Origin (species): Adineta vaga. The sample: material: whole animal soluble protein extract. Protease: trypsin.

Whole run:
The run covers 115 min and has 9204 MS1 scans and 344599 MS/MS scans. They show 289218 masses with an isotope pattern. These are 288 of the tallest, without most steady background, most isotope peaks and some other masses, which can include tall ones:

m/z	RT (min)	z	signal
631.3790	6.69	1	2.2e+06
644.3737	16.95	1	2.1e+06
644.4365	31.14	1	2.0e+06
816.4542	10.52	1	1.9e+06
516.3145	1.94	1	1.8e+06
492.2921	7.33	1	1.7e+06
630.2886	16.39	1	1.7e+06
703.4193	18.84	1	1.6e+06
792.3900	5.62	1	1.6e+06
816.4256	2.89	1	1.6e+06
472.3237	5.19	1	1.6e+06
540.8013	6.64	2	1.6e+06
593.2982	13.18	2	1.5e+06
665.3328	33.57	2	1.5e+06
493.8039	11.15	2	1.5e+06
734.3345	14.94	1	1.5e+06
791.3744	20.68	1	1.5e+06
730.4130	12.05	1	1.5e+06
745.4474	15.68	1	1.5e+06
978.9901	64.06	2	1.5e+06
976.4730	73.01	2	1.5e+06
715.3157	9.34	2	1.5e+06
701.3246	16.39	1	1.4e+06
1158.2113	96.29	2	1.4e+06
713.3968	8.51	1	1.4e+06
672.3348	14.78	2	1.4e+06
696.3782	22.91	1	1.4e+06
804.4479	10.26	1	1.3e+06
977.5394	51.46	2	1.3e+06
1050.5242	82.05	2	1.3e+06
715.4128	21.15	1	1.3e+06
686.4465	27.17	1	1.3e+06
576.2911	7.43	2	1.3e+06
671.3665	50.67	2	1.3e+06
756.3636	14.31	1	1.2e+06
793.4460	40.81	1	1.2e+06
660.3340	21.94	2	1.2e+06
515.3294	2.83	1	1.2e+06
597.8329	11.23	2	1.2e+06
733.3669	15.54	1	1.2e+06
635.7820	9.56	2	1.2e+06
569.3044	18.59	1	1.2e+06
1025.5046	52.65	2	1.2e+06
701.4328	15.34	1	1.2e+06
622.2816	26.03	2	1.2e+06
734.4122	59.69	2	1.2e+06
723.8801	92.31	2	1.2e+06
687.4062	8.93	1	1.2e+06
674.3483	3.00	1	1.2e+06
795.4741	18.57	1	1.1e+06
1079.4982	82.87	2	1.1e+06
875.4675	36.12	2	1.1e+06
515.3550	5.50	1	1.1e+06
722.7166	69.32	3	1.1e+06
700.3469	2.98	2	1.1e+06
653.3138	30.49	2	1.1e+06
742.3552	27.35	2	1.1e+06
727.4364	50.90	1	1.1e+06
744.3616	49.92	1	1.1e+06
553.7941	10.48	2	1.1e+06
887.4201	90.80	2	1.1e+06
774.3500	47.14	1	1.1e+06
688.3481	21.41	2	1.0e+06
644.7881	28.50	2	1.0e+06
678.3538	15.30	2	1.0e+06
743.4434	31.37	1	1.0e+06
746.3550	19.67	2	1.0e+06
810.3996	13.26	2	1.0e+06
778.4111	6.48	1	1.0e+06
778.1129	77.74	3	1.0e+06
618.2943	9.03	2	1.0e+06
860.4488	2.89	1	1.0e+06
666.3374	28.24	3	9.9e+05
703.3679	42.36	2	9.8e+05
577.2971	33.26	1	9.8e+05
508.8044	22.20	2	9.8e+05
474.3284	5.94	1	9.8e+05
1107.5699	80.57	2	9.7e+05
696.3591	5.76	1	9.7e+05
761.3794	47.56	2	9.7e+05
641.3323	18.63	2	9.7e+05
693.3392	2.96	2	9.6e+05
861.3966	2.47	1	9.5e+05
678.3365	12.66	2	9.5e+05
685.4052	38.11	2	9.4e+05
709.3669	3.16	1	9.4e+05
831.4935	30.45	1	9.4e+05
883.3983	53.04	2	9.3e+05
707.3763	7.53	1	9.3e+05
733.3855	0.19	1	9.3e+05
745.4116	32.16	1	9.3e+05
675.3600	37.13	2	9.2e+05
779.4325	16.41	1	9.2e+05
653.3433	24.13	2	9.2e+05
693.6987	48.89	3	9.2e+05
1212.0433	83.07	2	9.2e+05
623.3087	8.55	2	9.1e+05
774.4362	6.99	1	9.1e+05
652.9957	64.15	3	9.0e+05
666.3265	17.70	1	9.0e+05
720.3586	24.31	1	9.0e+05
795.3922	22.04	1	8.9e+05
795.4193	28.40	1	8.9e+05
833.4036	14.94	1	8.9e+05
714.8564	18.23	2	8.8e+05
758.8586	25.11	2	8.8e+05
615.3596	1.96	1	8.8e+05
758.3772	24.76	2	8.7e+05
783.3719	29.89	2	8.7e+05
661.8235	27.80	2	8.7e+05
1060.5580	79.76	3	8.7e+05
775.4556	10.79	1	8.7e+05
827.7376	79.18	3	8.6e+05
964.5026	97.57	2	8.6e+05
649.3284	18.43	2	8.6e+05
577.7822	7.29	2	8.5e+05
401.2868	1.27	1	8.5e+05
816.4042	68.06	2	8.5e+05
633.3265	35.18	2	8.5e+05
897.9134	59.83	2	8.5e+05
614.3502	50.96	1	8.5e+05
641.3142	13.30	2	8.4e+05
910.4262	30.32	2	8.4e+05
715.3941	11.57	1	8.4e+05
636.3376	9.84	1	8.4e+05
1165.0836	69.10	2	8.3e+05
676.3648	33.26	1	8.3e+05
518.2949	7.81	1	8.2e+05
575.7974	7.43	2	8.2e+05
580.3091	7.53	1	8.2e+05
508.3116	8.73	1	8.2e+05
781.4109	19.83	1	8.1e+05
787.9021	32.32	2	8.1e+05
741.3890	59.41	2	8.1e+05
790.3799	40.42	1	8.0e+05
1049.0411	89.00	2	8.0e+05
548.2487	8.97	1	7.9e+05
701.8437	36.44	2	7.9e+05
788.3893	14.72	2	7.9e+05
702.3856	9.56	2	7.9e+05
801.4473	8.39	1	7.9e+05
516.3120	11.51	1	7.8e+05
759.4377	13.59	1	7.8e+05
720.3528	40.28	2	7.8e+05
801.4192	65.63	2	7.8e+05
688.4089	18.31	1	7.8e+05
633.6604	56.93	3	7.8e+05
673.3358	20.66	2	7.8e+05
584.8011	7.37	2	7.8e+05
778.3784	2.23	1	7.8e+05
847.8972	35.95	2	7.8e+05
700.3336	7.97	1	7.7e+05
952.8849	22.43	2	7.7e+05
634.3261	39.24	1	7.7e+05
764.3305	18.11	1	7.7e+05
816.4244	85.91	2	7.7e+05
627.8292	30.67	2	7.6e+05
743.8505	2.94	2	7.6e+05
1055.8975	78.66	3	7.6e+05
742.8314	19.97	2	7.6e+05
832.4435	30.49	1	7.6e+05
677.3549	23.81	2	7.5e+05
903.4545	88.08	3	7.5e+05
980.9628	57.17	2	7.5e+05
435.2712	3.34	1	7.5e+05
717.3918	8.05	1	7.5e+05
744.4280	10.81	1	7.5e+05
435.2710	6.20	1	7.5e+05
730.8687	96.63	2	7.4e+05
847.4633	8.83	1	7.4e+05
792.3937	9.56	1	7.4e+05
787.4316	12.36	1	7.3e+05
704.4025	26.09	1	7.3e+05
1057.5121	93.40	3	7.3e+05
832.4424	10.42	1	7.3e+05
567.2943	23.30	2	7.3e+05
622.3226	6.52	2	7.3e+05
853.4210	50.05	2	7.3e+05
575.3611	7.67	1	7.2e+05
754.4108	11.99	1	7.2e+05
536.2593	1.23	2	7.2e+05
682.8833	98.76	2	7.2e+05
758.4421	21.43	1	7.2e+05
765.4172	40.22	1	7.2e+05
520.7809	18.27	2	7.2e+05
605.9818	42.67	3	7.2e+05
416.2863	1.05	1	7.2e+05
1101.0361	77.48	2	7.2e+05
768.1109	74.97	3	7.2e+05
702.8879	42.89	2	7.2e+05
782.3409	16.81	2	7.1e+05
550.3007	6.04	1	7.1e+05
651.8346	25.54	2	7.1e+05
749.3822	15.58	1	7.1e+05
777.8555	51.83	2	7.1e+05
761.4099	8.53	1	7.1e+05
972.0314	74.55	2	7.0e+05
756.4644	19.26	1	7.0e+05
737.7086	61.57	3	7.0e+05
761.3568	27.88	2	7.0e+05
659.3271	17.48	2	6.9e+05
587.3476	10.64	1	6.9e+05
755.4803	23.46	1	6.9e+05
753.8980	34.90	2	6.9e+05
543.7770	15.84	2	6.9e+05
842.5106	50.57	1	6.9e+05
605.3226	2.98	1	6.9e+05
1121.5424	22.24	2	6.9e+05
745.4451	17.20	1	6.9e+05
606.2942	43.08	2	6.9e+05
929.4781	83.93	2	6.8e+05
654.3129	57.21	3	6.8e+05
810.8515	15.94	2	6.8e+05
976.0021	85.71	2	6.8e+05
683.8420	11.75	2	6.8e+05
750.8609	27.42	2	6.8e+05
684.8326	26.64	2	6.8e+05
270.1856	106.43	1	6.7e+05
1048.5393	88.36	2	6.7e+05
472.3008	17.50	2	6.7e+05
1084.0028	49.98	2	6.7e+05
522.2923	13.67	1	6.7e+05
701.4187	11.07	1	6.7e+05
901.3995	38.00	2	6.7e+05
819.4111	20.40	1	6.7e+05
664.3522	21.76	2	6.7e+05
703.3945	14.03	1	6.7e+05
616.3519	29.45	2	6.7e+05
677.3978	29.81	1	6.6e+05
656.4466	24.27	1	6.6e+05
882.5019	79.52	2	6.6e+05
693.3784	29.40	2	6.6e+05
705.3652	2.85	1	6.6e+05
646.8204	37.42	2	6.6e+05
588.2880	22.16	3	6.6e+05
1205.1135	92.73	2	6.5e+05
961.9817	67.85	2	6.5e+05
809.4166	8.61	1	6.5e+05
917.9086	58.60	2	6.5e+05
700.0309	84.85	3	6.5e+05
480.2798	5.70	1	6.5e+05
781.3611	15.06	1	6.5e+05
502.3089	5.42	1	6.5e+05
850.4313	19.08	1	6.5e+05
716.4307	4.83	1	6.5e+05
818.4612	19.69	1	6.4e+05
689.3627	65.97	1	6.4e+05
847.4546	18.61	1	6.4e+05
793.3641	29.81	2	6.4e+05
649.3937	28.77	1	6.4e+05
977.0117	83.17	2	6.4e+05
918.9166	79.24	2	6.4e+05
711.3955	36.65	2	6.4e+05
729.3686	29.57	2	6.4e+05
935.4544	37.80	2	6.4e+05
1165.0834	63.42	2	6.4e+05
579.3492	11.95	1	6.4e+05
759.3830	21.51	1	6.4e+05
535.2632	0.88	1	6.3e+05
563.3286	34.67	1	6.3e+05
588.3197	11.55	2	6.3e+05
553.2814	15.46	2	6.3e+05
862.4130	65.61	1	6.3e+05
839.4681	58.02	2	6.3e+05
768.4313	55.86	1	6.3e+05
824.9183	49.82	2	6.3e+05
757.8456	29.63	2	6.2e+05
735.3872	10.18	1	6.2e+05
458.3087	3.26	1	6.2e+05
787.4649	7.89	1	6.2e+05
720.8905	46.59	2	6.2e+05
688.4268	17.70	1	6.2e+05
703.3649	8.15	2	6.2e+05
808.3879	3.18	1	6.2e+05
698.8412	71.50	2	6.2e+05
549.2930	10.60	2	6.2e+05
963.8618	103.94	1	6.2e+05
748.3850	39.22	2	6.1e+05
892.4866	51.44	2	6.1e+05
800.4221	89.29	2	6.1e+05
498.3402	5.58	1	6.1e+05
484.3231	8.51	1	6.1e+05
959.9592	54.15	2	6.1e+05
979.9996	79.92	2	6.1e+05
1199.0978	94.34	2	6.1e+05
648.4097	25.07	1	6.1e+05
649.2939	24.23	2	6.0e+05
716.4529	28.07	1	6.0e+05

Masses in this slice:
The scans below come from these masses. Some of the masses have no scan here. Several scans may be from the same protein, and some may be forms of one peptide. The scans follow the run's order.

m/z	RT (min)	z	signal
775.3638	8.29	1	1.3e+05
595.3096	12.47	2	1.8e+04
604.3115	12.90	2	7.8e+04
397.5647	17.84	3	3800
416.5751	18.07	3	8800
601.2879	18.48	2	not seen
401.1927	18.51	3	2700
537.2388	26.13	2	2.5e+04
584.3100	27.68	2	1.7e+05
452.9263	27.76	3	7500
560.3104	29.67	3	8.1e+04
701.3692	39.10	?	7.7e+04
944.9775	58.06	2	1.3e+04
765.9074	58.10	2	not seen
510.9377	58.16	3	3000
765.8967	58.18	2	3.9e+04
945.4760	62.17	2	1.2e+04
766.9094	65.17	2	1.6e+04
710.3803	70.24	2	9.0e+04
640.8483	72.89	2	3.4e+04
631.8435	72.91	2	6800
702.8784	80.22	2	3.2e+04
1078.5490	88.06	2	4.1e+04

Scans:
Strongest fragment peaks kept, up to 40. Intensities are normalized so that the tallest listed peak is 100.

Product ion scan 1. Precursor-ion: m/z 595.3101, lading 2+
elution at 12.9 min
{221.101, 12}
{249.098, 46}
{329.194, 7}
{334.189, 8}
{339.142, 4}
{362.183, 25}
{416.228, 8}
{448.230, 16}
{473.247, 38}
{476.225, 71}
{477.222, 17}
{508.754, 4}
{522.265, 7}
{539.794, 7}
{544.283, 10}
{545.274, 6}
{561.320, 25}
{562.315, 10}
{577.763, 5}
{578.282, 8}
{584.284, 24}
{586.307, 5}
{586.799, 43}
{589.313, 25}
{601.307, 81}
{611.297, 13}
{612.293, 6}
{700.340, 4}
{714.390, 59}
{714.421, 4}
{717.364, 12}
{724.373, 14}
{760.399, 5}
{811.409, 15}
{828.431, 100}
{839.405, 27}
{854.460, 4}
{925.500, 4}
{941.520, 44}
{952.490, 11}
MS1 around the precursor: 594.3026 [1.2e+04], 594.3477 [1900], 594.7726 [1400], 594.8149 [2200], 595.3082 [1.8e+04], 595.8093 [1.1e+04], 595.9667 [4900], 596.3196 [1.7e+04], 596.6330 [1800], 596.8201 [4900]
First choice: (pyro)-EHLNIQGSGPR [0.90]
Fragment annotation: 221.10: a2+; 249.10: b2+; 329.19: y3+; 334.19: a3+; 362.18: b3+; 416.23: y4+; 448.23: a4+; 473.25: y5+; 476.23: b4+; 539.79: y10++; 584.28: y6-NH3+; 586.31: precursor-H2O++; 586.80: precursor-NH3++; 589.31: b5+; 601.31: y6+; 700.34: b6-NH3+; 714.39: y7+; 717.36: b6+; 811.41: y8-NH3+; 828.43: y8+; 941.52: y9+

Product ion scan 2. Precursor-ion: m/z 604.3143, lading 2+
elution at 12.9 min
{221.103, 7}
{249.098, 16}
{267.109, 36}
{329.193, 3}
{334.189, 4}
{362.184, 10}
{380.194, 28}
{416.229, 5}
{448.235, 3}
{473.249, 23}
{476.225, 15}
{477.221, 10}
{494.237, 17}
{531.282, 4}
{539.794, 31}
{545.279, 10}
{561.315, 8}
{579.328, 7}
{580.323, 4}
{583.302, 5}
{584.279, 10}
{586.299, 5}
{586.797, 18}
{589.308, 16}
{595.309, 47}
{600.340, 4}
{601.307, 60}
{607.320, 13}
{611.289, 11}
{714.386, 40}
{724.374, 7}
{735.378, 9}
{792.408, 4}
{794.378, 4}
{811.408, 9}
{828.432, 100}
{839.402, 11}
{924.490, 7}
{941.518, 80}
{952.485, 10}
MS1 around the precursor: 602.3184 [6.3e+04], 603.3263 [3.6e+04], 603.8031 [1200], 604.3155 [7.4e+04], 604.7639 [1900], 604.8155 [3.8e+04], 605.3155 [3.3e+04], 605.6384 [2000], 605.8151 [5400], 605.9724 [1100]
Compared with scan 1, the neutral mass is about 18.01 Da heavier. Recurring here: scan 1's y3+, y4+, y5+, y6+, y7+, y8+, y9+ and y10++. Moved by the same mass: that scan's b2+ to 267.11, b3+ to 380.19, b4+ to 494.24, b5+ to 607.32, b6+ to 735.38.
First choice: EHLNIQGSGPR [0.99]
Fragment annotation: 249.10: b2-H2O+; 267.11: b2+; 329.19: y3+; 362.18: b3-H2O+; 380.19: b3+; 416.23: y4+; 473.25: y5+; 476.23: b4-H2O+; 494.24: b4+; 531.28: y10-NH3++; 539.79: y10++; 579.33: a5+; 583.30: y6-H2O+; 584.28: y6-NH3+; 589.31: b5-H2O+; 595.31: precursor-H2O++; 601.31: y6+; 607.32: b5+; 714.39: y7+; 735.38: b6+; 792.41: b7+; 811.41: y8-NH3+; 828.43: y8+; 924.49: y9-NH3+; 941.52: y9+

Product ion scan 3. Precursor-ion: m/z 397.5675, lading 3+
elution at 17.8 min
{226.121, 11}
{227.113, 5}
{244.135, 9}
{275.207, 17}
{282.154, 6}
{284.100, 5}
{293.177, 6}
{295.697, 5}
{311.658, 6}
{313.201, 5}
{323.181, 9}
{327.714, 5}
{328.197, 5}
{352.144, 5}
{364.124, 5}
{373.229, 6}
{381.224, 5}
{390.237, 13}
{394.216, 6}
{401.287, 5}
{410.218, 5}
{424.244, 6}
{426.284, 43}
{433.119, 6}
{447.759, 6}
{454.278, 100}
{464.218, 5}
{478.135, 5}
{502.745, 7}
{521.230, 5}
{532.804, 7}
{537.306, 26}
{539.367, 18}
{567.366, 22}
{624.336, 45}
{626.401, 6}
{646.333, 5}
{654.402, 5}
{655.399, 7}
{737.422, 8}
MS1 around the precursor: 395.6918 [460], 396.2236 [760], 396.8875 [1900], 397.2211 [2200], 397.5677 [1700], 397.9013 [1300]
First choice: SRPLLSFDKK [0.99]
Fragment annotation: 227.11: b2-NH3+; 275.21: y2+; 313.20: a3+; 323.18: b3-H2O+; 390.24: y3+; 426.28: a4+; 454.28: b4+; 537.31: y4+; 539.37: a5+; 567.37: b5+; 624.34: y5+; 626.40: a6+; 654.40: b6+; 737.42: y6+

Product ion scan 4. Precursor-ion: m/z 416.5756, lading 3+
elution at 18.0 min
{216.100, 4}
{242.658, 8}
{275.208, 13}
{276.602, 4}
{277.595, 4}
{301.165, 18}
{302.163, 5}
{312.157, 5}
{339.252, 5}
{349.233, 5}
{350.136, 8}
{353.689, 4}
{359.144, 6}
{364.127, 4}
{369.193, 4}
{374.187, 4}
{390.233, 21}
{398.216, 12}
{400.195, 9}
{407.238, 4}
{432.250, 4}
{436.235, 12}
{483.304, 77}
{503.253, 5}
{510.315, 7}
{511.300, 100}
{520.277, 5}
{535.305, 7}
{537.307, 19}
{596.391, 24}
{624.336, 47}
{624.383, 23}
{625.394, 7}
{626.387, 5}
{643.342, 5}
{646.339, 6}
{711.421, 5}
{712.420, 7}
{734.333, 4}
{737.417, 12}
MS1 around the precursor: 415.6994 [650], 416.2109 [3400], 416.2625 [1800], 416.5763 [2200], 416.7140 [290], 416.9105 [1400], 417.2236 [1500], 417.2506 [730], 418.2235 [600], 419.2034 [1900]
Against scan 3, the neutral mass is about 57.02 Da heavier. Shared peaks include scan 3's y2+, y3+, y4+, y5+ and y6+. Shifted by that mass: scan 3's b4+ to 511.30 (b5+ here), b5+ to 624.38 (b6+ here), b6+ to 711.42 (b7+ here).
First choice: GSRPLLSFDKK [0.99]
Fragment annotation: 275.21: y2+; 301.17: b3+; 350.14: int SFD; 390.23: y3+; 398.22: b4+; 483.30: a5+; 511.30: b5+; 520.28: y4-NH3+; 537.31: y4+; 596.39: a6+; 624.34: y5+; 624.38: b6+; 711.42: b7+; 737.42: y6+

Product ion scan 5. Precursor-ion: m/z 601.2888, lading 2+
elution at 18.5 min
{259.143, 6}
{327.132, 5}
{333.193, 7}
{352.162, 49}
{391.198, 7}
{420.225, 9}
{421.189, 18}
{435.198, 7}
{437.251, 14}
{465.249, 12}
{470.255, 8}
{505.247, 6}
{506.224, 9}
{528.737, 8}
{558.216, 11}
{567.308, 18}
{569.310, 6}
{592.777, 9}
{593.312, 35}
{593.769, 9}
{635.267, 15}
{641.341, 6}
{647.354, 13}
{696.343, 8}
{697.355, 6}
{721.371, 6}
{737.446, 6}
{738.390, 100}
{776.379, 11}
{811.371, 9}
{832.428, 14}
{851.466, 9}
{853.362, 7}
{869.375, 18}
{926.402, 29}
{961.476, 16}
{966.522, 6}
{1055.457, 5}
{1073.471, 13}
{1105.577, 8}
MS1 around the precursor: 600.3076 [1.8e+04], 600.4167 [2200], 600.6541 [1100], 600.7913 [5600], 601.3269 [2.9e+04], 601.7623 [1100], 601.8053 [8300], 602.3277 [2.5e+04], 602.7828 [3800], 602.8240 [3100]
First choice: KFDDEPHWK [0.99]
Fragment annotation: 259.14: b2-NH3+; 333.19: y2+; 391.20: b3+; 435.20: b7++; 470.26: y3+; 506.22: b4+; 567.31: y4+; 592.78: precursor-NH3++; 635.27: b5+; 696.34: y5+; 811.37: y6+; 869.38: b7+; 926.40: y7+; 1055.46: b8+; 1073.47: y8+

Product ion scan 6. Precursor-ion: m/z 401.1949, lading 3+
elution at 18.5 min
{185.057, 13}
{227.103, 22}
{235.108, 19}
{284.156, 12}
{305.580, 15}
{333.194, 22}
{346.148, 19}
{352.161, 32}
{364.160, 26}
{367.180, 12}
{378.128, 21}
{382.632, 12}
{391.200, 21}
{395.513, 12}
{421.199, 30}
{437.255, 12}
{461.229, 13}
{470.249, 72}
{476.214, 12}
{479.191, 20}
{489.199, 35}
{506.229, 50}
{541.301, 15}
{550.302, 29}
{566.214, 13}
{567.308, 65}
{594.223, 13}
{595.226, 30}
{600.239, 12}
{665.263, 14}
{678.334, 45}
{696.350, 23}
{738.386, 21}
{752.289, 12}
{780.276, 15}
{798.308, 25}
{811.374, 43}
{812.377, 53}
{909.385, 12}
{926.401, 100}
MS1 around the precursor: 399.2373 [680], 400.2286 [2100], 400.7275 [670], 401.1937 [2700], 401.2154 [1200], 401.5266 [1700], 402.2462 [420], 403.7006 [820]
The same neutral mass as scan 5, at another charge and at about the same time. Shared peaks include that scan's b3+, b4+, y2+, y3+, y4+, y5+, y6+ and y7+.
First choice: KFDDEPHWK [0.99]
Fragment annotation: 227.10: int EP; 284.16: y4++; 333.19: y2+; 364.16: int EPH; 391.20: b3+; 395.51: precursor-NH3+++; 421.20: int PHW; 470.25: y3+; 479.19: int DEPH; 489.20: b4-NH3+; 506.23: b4+; 567.31: y4+; 678.33: y5-H2O+; 696.35: y5+; 811.37: y6+; 909.39: y7-NH3+; 926.40: y7+

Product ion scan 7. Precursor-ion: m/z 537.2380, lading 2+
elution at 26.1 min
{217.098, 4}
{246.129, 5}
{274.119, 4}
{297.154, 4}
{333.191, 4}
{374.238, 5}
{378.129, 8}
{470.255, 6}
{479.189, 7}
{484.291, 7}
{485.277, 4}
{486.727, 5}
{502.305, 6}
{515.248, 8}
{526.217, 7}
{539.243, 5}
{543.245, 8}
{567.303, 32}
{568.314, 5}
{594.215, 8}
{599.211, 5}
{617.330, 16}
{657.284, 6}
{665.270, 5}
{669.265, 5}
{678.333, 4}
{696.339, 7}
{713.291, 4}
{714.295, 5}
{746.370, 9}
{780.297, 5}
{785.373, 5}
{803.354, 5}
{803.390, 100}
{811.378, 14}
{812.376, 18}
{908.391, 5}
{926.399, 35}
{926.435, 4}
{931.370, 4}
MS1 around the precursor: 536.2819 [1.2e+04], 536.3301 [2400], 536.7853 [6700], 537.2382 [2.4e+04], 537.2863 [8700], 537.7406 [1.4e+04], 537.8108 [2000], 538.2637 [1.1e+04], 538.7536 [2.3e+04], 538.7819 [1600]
Compared with scan 6, the neutral mass is about 128.10 Da lighter. Shared peaks include scan 6's y2+, y3+, y4+, y5+, y6+ and y7+. Moved by the same mass: that scan's b4+ to 378.13 (b3+ here).
First choice: FDDEPHWK [0.99]
Fragment annotation: 333.19: y2+; 378.13: b3+; 470.26: y3+; 479.19: int DEPH; 567.30: y4+; 678.33: y5-H2O+; 696.34: y5+; 811.38: y6+; 908.39: y7-H2O+; 926.40: y7+

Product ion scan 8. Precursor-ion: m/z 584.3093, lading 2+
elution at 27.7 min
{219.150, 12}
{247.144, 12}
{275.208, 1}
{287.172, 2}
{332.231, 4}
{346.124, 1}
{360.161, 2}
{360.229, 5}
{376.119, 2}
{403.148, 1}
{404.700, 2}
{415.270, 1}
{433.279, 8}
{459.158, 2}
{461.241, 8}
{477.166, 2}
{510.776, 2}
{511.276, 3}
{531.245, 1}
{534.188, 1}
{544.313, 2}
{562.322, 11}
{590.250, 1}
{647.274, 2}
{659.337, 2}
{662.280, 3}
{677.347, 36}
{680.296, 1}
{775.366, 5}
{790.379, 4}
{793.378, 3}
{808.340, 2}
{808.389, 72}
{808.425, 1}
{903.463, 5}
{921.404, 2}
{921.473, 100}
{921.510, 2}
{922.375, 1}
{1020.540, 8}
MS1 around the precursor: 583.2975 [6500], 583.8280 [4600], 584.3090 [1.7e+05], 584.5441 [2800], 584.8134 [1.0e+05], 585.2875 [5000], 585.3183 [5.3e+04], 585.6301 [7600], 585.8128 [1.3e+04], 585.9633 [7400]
First choice: VFLTTGLC(cam)EK [0.60]
Fragment annotation: 219.15: a2+; 247.14: b2+; 332.23: a3+; 360.23: b3+; 404.70: y7++; 461.24: y8++; 544.31: b5-H2O+; 562.32: b5+; 790.38: y7-H2O+; 808.39: y7+; 903.46: y8-H2O+; 921.47: y8+

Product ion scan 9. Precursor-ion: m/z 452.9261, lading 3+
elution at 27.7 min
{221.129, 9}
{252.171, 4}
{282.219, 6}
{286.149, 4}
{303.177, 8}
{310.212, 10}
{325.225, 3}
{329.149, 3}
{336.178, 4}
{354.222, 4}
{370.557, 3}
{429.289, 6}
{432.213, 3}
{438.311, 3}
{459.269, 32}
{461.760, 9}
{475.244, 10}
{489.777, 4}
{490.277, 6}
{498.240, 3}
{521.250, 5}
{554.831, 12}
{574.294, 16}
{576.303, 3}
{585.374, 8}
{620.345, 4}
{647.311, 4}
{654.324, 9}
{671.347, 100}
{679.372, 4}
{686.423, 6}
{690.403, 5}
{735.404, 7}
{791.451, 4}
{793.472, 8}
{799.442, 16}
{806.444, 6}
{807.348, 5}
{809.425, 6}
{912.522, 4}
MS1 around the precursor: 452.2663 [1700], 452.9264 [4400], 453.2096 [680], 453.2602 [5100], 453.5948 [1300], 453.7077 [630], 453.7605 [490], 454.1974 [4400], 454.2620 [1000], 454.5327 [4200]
First choice: unassigned

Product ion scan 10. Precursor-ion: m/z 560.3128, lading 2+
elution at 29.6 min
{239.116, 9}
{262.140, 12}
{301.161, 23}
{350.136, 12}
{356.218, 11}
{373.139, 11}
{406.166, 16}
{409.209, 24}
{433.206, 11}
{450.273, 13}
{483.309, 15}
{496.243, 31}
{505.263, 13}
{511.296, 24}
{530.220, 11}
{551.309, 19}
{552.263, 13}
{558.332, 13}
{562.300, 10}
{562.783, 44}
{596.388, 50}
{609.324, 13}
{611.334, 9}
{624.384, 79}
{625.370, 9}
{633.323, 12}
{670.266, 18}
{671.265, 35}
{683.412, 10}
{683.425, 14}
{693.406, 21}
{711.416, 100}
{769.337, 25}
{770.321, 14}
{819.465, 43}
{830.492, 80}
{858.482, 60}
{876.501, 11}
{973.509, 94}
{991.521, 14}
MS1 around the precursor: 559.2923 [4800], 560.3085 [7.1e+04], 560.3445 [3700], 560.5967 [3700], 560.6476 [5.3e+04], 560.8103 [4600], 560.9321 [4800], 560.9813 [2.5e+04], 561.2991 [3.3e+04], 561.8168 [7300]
Compared with scan 4, this peptide measures about 128.09 Da lighter. The peaks in common include scan 4's b3+, b5+, b6+ and b7+. Moved by the same mass: scan 4's y3+ to 262.14 (y2+ here), y4+ to 409.21 (y3+ here), y5+ to 496.24 (y4+ here), y6+ to 609.32 (y5+ here).
First choice: GSRPLLSFDK [0.99]
Fragment annotation: 262.14: y2+; 301.16: b3+; 350.14: int SFD; 409.21: y3+; 496.24: y4+; 511.30: b5+; 551.31: precursor-H2O++; 558.33: int PLLSF; 596.39: a6+; 609.32: y5+; 624.38: b6+; 683.43: a7+; 693.41: b7-H2O+; 711.42: b7+; 819.47: y7+; 830.49: a8+; 858.48: b8+; 973.51: b9+

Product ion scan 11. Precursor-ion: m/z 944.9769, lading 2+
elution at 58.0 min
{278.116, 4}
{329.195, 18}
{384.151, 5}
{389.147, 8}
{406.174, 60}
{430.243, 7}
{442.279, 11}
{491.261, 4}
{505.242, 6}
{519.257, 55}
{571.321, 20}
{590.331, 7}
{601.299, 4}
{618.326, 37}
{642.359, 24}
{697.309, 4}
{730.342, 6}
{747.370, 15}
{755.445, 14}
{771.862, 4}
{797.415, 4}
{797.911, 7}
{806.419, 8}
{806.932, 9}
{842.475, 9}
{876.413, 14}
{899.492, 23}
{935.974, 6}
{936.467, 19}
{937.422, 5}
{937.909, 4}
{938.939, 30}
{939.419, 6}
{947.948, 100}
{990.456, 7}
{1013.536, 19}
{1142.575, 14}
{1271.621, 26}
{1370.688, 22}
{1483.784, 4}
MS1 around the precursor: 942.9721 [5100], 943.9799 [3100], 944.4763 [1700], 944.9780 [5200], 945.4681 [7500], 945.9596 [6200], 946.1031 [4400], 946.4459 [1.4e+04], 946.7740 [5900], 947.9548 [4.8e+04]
First choice: NYQIVEENGSLAEIGPR [0.99]
Fragment annotation: 278.12: b2+; 329.20: y3+; 389.15: b3-NH3+; 406.17: b3+; 442.28: y4+; 491.26: a4+; 519.26: b4+; 571.32: y5+; 590.33: a5+; 601.30: b5-NH3+; 618.33: b5+; 642.36: y6+; 730.34: b6-NH3+; 747.37: b6+; 755.45: y7+; 797.42: y15-H2O++; 797.91: y15-NH3++; 806.42: y15++; 842.48: y8+; 876.41: b7+; 899.49: y9+; 935.97: precursor-H2O++; 936.47: precursor-NH3++; 990.46: b8+; 1013.54: y10+; 1142.58: y11+; 1271.62: y12+; 1370.69: y13+; 1483.78: y14+

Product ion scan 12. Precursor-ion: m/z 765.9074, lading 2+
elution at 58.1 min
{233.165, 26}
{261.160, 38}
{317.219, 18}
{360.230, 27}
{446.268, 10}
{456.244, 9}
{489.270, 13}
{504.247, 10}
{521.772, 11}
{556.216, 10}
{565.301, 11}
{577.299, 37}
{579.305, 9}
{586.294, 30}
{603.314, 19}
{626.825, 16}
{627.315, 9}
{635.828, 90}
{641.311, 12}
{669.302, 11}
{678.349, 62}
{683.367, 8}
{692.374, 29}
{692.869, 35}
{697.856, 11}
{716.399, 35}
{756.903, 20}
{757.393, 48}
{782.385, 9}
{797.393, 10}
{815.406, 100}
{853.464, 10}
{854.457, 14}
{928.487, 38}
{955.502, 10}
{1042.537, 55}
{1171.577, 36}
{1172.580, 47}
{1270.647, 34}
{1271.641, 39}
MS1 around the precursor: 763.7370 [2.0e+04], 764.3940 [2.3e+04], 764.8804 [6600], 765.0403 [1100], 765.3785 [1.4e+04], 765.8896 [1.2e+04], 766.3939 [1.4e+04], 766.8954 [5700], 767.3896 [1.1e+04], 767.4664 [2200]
First choice: FLVENLHTMEGLK [0.99]
Fragment annotation: 233.17: a2+; 261.16: b2+; 317.22: y3+; 360.23: b3+; 456.24: int LVEN; 489.27: b4+; 521.77: y9++; 577.30: y5+; 586.29: y10++; 603.31: b5+; 626.83: y11-H2O++; 635.83: y11++; 678.35: y6+; 683.37: y12-H2O++; 692.37: y12++; 692.87: y12++ 13C; 716.40: b6+; 756.90: precursor-H2O++; 757.39: precursor-NH3++; 797.39: y7-H2O+; 815.41: y7+; 853.46: b7+; 928.49: y8+; 1042.54: y9+; 1171.58: y10+; 1172.58: y10+ 13C; 1270.65: y11+; 1271.64: y11+ 13C

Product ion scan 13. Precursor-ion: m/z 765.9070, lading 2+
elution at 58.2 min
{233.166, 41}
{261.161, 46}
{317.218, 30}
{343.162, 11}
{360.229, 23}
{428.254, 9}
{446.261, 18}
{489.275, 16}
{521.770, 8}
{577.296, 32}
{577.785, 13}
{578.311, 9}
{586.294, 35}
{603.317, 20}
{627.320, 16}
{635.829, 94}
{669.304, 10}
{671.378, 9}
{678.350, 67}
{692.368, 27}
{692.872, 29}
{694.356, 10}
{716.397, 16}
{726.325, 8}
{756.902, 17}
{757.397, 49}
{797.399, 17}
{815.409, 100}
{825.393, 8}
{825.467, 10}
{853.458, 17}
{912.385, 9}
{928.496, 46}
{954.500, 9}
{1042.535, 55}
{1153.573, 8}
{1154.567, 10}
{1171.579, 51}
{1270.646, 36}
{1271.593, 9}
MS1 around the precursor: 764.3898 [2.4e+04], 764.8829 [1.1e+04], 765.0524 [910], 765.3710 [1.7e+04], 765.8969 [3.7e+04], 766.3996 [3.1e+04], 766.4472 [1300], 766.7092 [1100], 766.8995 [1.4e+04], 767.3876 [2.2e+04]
Same precursor as scan 12 and at about the same time. Recurring here: that scan's y8+, y9+, y9++, y10+, y10++, y11+, y11++ and y12++.
First choice: FLVENLHTMEGLK [0.99]
Fragment annotation: 233.17: a2+; 261.16: b2+; 317.22: y3+; 343.16: int VEN; 360.23: b3+; 428.25: y4-H2O+; 446.26: y4+; 489.28: b4+; 521.77: y9++; 577.30: y5+; 577.79: y10-NH3++; 586.29: y10++; 603.32: b5+; 627.32: y11-NH3++; 635.83: y11++; 678.35: y6+; 692.37: y12++; 692.87: y12++ 13C; 716.40: b6+; 756.90: precursor-H2O++; 757.40: precursor-NH3++; 797.40: y7-H2O+; 815.41: y7+; 825.47: a7+; 853.46: b7+; 928.50: y8+; 954.50: b8+; 1042.54: y9+; 1153.57: y10-H2O+; 1154.57: y10-NH3+; 1171.58: y10+; 1270.65: y11+; 1271.59: b11+

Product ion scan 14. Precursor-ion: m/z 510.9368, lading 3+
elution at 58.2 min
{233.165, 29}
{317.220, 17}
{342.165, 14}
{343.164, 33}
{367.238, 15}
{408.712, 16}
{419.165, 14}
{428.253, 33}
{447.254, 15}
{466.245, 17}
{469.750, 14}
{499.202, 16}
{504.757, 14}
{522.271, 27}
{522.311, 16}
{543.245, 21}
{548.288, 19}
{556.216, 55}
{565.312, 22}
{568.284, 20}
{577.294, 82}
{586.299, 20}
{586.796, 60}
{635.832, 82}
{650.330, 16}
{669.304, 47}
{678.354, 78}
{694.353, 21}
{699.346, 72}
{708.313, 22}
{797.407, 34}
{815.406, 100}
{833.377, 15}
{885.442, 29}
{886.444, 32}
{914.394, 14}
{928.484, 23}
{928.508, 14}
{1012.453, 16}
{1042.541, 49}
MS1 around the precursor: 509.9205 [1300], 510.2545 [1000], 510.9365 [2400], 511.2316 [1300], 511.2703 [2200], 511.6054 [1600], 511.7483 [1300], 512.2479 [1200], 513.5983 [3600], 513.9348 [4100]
The same neutral mass as scan 13, at another charge and at about the same time. Shared peaks include scan 13's y3+, y5+, y6+, y7+, y8+, y9+, y10++ and y11++.
First choice: FLVENLHTMEGLK [0.99]
Fragment annotation: 233.17: a2+; 317.22: y3+; 343.16: int VEN; 419.17: int TMEG; 428.25: y4-H2O+; 466.25: int NLHT; 499.20: int HTME; 577.29: y5+; 586.30: y10++; 635.83: y11++; 678.35: y6+; 797.41: y7-H2O+; 815.41: y7+; 928.48: y8+; 1042.54: y9+

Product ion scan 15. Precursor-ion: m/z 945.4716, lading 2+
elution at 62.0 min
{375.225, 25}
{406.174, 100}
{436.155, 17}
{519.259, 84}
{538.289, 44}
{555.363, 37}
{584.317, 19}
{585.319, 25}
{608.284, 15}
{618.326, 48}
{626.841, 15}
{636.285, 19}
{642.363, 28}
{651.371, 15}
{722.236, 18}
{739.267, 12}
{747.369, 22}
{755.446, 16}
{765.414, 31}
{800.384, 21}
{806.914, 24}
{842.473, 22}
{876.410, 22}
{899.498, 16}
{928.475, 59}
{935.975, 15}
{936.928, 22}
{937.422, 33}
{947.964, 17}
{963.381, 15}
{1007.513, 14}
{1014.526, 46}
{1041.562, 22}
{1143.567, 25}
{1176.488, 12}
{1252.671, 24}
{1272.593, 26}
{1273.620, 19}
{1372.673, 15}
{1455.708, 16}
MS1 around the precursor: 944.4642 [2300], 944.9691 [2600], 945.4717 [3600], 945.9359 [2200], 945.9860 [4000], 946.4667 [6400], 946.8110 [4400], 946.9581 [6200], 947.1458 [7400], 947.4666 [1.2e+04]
Against scan 11, this peptide measures about 0.99 Da heavier. The peaks in common include scan 11's b4+, b5+, b6+, b7+, y6+, y7+, y8+ and y9+. Moved by the same mass, divided by the ion's charge: scan 11's y10+ to 1014.53, y11+ to 1143.57, y15++ to 806.91.
First choice: NYQIVEEN(deam)GSLAEIGPR [0.99]
Fragment annotation: 406.17: b3+; 519.26: b4+; 618.33: b5+; 642.36: y6+; 747.37: b6+; 755.45: y7+; 806.91: y15++; 842.47: y8+; 876.41: b7+; 899.50: y9+; 1014.53: y10+; 1143.57: y11+

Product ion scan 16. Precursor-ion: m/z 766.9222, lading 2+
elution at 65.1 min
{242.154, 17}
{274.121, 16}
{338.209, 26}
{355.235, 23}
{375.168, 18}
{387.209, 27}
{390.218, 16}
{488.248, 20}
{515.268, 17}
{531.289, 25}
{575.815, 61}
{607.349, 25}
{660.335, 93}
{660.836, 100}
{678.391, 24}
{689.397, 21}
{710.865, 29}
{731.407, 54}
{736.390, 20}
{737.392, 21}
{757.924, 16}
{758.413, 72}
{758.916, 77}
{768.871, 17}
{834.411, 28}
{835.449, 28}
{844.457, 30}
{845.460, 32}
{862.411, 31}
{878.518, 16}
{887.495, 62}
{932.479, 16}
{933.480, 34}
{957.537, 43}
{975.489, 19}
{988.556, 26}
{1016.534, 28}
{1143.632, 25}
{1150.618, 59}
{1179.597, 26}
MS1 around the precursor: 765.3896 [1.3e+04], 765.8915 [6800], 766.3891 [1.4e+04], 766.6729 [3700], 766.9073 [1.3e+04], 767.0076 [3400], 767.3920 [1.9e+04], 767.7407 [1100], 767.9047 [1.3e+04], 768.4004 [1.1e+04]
First choice: KNFSVLNEIAELR [0.90]
Fragment annotation: 390.22: b3+; 689.40: b6+; 757.92: precursor-H2O++; 758.41: precursor-NH3++; 758.92: precursor-NH3++ 13C; 844.46: y7+; 845.46: y7+ 13C; 932.48: b8+; 957.54: y8+; 1143.63: y10+

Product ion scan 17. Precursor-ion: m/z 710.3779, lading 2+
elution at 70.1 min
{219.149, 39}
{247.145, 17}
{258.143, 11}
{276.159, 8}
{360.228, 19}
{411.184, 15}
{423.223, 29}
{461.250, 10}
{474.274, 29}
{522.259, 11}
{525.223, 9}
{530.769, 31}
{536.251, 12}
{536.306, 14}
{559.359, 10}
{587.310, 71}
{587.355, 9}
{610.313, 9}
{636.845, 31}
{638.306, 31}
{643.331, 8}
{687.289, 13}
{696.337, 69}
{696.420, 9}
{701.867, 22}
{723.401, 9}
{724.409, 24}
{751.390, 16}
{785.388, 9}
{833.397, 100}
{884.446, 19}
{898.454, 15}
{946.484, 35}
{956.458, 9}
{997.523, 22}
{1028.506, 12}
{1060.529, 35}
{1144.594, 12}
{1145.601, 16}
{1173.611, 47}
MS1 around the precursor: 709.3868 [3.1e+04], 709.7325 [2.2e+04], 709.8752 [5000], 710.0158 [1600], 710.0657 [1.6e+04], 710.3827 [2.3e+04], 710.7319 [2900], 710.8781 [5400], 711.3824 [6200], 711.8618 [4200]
First choice: FVLNLHC(cam)IFEK [0.99]
Fragment annotation: 219.15: a2+; 247.15: b2+; 258.14: y2-H2O+; 276.16: y2+; 360.23: b3+; 411.18: int LHC(cam); 423.22: y3+; 474.27: b4+; 522.26: y8-NH3++; 525.22: int NLHC(cam); 530.77: y8++; 536.31: y4+; 559.36: a5+; 587.31: y9++; 587.36: b5+; 636.85: y10++; 696.34: y5+; 696.42: a6+; 701.87: precursor-NH3++; 724.41: b6+; 833.40: y6+; 884.45: b7+; 946.48: y7+; 997.52: b8+; 1060.53: y8+; 1144.59: b9+; 1145.60: b9+ 13C; 1173.61: y9+

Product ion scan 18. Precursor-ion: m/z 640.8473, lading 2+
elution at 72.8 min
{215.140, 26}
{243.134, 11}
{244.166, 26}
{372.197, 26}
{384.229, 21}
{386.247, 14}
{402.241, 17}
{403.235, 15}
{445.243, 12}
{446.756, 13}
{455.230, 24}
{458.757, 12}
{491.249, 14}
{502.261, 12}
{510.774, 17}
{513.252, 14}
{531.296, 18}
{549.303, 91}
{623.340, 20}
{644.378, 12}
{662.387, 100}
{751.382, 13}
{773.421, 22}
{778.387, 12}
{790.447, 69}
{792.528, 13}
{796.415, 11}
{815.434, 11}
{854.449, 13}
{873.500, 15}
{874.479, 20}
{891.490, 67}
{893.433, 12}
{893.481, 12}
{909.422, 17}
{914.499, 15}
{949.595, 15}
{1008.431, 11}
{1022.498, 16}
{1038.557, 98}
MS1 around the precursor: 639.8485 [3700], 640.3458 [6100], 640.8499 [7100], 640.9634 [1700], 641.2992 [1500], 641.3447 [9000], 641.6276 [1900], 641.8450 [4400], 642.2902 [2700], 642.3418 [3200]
First choice: ELFTQIFGTPK [0.99]
Fragment annotation: 215.14: a2+; 243.13: b2+; 244.17: y2+; 372.20: b3-H2O+; 384.23: y4-H2O+; 402.24: y4+; 491.25: b4+; 510.77: y9-H2O++; 531.30: y5-H2O+; 549.30: y5+; 644.38: y6-H2O+; 662.39: y6+; 773.42: y7-NH3+; 790.45: y7+; 874.48: y8-NH3+; 891.49: y8+; 1038.56: y9+

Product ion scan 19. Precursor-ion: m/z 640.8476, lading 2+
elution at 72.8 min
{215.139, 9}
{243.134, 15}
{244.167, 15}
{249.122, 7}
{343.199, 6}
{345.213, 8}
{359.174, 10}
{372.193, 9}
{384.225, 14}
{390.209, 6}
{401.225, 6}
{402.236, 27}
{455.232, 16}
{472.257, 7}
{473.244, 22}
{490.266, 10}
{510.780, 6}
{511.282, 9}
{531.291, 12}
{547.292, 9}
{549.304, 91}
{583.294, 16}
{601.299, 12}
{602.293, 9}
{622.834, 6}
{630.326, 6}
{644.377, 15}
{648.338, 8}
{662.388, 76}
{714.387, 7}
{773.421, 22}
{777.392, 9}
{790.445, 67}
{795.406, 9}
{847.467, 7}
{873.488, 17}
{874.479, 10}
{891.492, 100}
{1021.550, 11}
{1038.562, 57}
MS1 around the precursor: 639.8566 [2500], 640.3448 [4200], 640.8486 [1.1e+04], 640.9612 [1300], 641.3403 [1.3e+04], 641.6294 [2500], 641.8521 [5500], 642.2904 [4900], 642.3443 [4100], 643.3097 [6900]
The same precursor as scan 18 and at about the same time. Shared peaks include that scan's b2+, y2+, y4+, y5+, y6+, y7+, y8+ and y9+.
First choice: ELFTQIFGTPK [0.99]
Fragment annotation: 215.14: a2+; 243.13: b2+; 244.17: y2+; 249.12: int FT; 343.20: int TQI; 345.21: y3+; 372.19: b3-H2O+; 384.23: y4-H2O+; 390.21: b3+; 402.24: y4+; 473.24: b4-H2O+; 490.27: int LFTQ; 510.78: y9-H2O++; 531.29: y5-H2O+; 549.30: y5+; 601.30: b5-H2O+; 644.38: y6-H2O+; 662.39: y6+; 714.39: b6-H2O+; 773.42: y7-NH3+; 790.45: y7+; 873.49: y8-H2O+; 874.48: y8-NH3+; 891.49: y8+; 1021.55: y9-NH3+; 1038.56: y9+

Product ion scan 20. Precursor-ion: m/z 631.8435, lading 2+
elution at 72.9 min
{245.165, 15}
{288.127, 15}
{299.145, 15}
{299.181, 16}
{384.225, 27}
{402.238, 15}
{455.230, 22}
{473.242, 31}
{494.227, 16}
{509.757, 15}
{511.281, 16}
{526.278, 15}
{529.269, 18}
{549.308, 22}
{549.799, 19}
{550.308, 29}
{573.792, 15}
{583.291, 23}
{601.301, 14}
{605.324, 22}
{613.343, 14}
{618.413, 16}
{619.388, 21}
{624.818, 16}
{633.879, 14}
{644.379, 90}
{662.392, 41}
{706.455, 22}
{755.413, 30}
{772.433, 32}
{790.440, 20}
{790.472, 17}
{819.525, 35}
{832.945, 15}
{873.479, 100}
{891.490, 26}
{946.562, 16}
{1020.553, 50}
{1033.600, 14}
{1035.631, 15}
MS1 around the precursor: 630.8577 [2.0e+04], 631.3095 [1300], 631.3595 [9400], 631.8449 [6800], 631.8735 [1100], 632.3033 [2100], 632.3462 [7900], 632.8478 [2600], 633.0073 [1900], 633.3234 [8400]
Relative to scan 18, this peptide measures about 18.01 Da lighter. Recurring here: that scan's y4+, y5+, y6+ and y7+. Shifted by that mass: that scan's b4+ to 473.24, y8+ to 873.48, y9+ to 1020.55.
First choice: ELFT(-h2o)QIFGTPK [0.75]
Fragment annotation: 384.23: y4-H2O+; 402.24: y4+; 455.23: b4-H2O+; 473.24: b4+; 549.31: y5+; 583.29: b5-H2O+; 601.30: b5+; 644.38: y6-H2O+; 662.39: y6+; 772.43: y7-H2O+; 790.44: y7+; 873.48: y8+; 1020.55: y9+

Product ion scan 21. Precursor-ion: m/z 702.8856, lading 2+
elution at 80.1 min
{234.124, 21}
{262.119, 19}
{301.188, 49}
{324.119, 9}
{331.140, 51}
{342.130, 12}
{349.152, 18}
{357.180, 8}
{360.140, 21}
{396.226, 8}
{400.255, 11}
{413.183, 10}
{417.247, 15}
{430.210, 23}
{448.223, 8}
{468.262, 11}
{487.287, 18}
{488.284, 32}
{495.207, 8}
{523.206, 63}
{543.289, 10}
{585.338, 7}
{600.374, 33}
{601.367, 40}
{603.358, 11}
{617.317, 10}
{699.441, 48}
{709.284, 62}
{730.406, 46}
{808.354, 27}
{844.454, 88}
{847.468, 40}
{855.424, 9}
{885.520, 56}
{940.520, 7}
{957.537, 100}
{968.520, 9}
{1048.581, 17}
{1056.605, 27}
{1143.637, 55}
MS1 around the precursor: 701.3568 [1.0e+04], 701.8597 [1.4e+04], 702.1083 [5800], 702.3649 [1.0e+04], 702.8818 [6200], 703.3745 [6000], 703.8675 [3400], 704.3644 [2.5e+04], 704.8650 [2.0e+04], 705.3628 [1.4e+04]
Compared with scan 16, the neutral mass is about 128.07 Da lighter. The peaks in common include scan 16's y7+, y8+ and y10+.
First choice: NFSVLNEIAELR [0.90]
Fragment annotation: 234.12: a2+; 262.12: b2+; 331.14: b3-H2O+; 349.15: b3+; 357.18: int LNE; 417.25: y3+; 430.21: b4-H2O+; 448.22: b4+; 488.28: y4+; 543.29: b5-H2O+; 601.37: y5+; 730.41: y6+; 844.45: y7+; 940.52: y8-NH3+; 957.54: y8+; 1056.61: y9+; 1143.64: y10+

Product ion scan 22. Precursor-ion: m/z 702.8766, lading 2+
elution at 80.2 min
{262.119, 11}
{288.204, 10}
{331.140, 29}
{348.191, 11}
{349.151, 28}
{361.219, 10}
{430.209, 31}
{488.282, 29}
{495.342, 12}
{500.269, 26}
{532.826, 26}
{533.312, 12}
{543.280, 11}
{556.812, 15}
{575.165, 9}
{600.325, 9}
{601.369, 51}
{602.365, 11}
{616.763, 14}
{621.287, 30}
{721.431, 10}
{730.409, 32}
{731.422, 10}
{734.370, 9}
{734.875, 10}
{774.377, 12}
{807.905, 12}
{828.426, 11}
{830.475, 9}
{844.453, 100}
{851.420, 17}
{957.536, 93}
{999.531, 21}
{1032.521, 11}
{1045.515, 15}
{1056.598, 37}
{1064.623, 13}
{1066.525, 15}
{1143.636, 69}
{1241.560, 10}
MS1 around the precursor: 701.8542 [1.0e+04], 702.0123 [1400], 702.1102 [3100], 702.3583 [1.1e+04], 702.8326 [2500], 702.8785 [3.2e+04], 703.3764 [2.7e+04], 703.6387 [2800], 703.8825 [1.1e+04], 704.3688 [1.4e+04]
The same precursor as scan 21 and at about the same time. Recurring here: scan 21's b3+, y4+, y5+, y6+, y7+, y8+, y9+ and y10+.
First choice: NFSVLNEIAELR [0.99]
Fragment annotation: 262.12: b2+; 288.20: y2+; 331.14: b3-H2O+; 349.15: b3+; 430.21: b4-H2O+; 488.28: y4+; 601.37: y5+; 730.41: y6+; 844.45: y7+; 957.54: y8+; 1056.60: y9+; 1143.64: y10+

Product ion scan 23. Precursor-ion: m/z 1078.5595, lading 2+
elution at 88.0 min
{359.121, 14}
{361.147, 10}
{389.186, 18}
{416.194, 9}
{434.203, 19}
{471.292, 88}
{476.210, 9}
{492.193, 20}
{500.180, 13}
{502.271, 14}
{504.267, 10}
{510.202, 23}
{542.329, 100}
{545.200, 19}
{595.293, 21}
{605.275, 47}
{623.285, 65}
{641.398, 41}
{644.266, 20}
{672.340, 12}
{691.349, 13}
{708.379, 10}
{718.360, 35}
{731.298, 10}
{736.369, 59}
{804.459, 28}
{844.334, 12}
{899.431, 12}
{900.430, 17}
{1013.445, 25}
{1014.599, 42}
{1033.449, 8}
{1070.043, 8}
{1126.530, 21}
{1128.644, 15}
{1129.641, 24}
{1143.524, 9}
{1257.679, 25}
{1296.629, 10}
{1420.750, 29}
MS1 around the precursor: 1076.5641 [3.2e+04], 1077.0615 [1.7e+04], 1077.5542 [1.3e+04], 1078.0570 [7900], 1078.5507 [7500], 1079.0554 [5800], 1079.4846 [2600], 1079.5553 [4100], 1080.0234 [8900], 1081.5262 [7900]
First choice: SFSGMLIYENPLYVAPNLK [0.99]
Fragment annotation: 361.15: b4-H2O+; 389.19: int SGML; 471.29: y4+; 492.19: b5-H2O+; 510.20: b5+; 542.33: y5+; 595.29: a6+; 605.28: b6-H2O+; 623.29: b6+; 641.40: y6+; 708.38: a7+; 718.36: b7-H2O+; 736.37: b7+; 804.46: y7+; 899.43: b8+; 1014.60: y9+; 1070.04: precursor-NH3++; 1128.64: y10+; 1257.68: y11+; 1420.75: y12+

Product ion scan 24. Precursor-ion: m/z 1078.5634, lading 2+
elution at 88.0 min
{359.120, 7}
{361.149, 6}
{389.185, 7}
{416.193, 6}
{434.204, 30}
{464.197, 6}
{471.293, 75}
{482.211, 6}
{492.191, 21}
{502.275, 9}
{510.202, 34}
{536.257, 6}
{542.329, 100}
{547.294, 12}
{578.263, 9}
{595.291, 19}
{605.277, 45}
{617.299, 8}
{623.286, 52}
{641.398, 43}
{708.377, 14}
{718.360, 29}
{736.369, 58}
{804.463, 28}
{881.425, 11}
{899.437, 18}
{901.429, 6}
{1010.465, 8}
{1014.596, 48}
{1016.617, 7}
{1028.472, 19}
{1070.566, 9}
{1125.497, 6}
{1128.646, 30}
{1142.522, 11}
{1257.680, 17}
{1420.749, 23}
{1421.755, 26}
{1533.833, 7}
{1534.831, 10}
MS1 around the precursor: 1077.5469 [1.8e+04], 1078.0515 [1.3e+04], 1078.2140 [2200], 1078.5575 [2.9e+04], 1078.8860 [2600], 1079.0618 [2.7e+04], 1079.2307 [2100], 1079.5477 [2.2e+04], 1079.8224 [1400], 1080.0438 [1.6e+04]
Same precursor as scan 23 and at about the same time. Shared peaks include scan 23's y4+, y5+, y6+, y7+, y9+, y10+, y11+ and y12+.
First choice: SFSGMLIYENPLYVAPNLK [0.99]
Fragment annotation: 361.15: b4-H2O+; 389.19: int SGML; 471.29: y4+; 482.21: a5+; 492.19: b5-H2O+; 510.20: b5+; 542.33: y5+; 595.29: a6+; 605.28: b6-H2O+; 623.29: b6+; 641.40: y6+; 708.38: a7+; 718.36: b7-H2O+; 736.37: b7+; 804.46: y7+; 881.43: b8-H2O+; 899.44: b8+; 1010.47: b9-H2O+; 1014.60: y9+; 1028.47: b9+; 1125.50: b10-NH3+; 1128.65: y10+; 1142.52: b10+; 1257.68: y11+; 1420.75: y12+; 1421.76: y12+ 13C; 1533.83: y13+; 1534.83: y13+ 13C

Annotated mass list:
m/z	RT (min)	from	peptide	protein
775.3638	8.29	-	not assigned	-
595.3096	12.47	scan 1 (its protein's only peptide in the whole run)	(pyro)-EHLNIQGSGPR	NTF2 domain-containing protein (A0A814KHW4) (rests on one peptide)
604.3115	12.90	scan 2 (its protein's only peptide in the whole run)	EHLNIQGSGPR	NTF2 domain-containing protein (A0A814KHW4) (rests on one peptide)
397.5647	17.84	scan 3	SRPLLSFDKK	Ribosome biogenesis protein BRX1 homolog (A0A814TB97)
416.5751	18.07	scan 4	GSRPLLSFDKK	Ribosome biogenesis protein BRX1 homolog (A0A814TB97)
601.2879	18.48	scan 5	KFDDEPHWK	Ribosome biogenesis protein BRX1 homolog (A0A814TB97)
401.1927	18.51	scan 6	KFDDEPHWK	Ribosome biogenesis protein BRX1 homolog (A0A814TB97)
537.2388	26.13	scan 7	FDDEPHWK	Ribosome biogenesis protein BRX1 homolog (A0A814TB97)
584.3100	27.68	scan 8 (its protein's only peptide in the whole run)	VFLTTGLC(cam)EK (uncertain)	Uncharacterized protein (A0A814EQW1), if the peptide is right (rests on one peptide)
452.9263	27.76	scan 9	not assigned	-
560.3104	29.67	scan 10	GSRPLLSFDK	Ribosome biogenesis protein BRX1 homolog (A0A814TB97)
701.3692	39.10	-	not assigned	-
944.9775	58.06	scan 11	NYQIVEENGSLAEIGPR	Ribosome biogenesis protein BRX1 homolog (A0A814TB97)
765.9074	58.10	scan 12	FLVENLHTMEGLK	a variant or close relative of Ribosome biogenesis protein BRX1 homolog (A0A814TB97)
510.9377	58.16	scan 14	FLVENLHTMEGLK	a variant or close relative of Ribosome biogenesis protein BRX1 homolog (A0A814TB97)
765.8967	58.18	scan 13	FLVENLHTMEGLK	a variant or close relative of Ribosome biogenesis protein BRX1 homolog (A0A814TB97)
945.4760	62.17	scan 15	NYQIVEEN(deam)GSLAEIGPR	Ribosome biogenesis protein BRX1 homolog (A0A814TB97)
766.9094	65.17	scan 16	KNFSVLNEIAELR	a variant or close relative of Ribosome biogenesis protein BRX1 homolog (A0A814TB97)
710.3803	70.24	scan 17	FVLNLHC(cam)IFEK	Ribosome biogenesis protein BRX1 homolog (A0A814TB97)
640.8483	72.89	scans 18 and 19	ELFTQIFGTPK	Ribosome biogenesis protein BRX1 homolog (A0A814TB97)
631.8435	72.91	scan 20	ELFT(-h2o)QIFGTPK (uncertain)	Ribosome biogenesis protein BRX1 homolog (A0A814TB97), if the peptide is right
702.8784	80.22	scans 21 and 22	NFSVLNEIAELR	a variant or close relative of Ribosome biogenesis protein BRX1 homolog (A0A814TB97)
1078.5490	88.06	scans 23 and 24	SFSGMLIYENPLYVAPNLK	Ribosome biogenesis protein BRX1 homolog (A0A814TB97)

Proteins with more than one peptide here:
- Scans 3, 4, 5, 6, 7, 10, 11, 12, 13, 14, 15, 16, 17, 18, 19, 21, 22, 23 and 24: 12 peptides of Ribosome biogenesis protein BRX1 homolog (QVE165_LOCUS23344, A0A814TB97, Adineta steineri) or of its close relatives. Scan 20 may belong here too.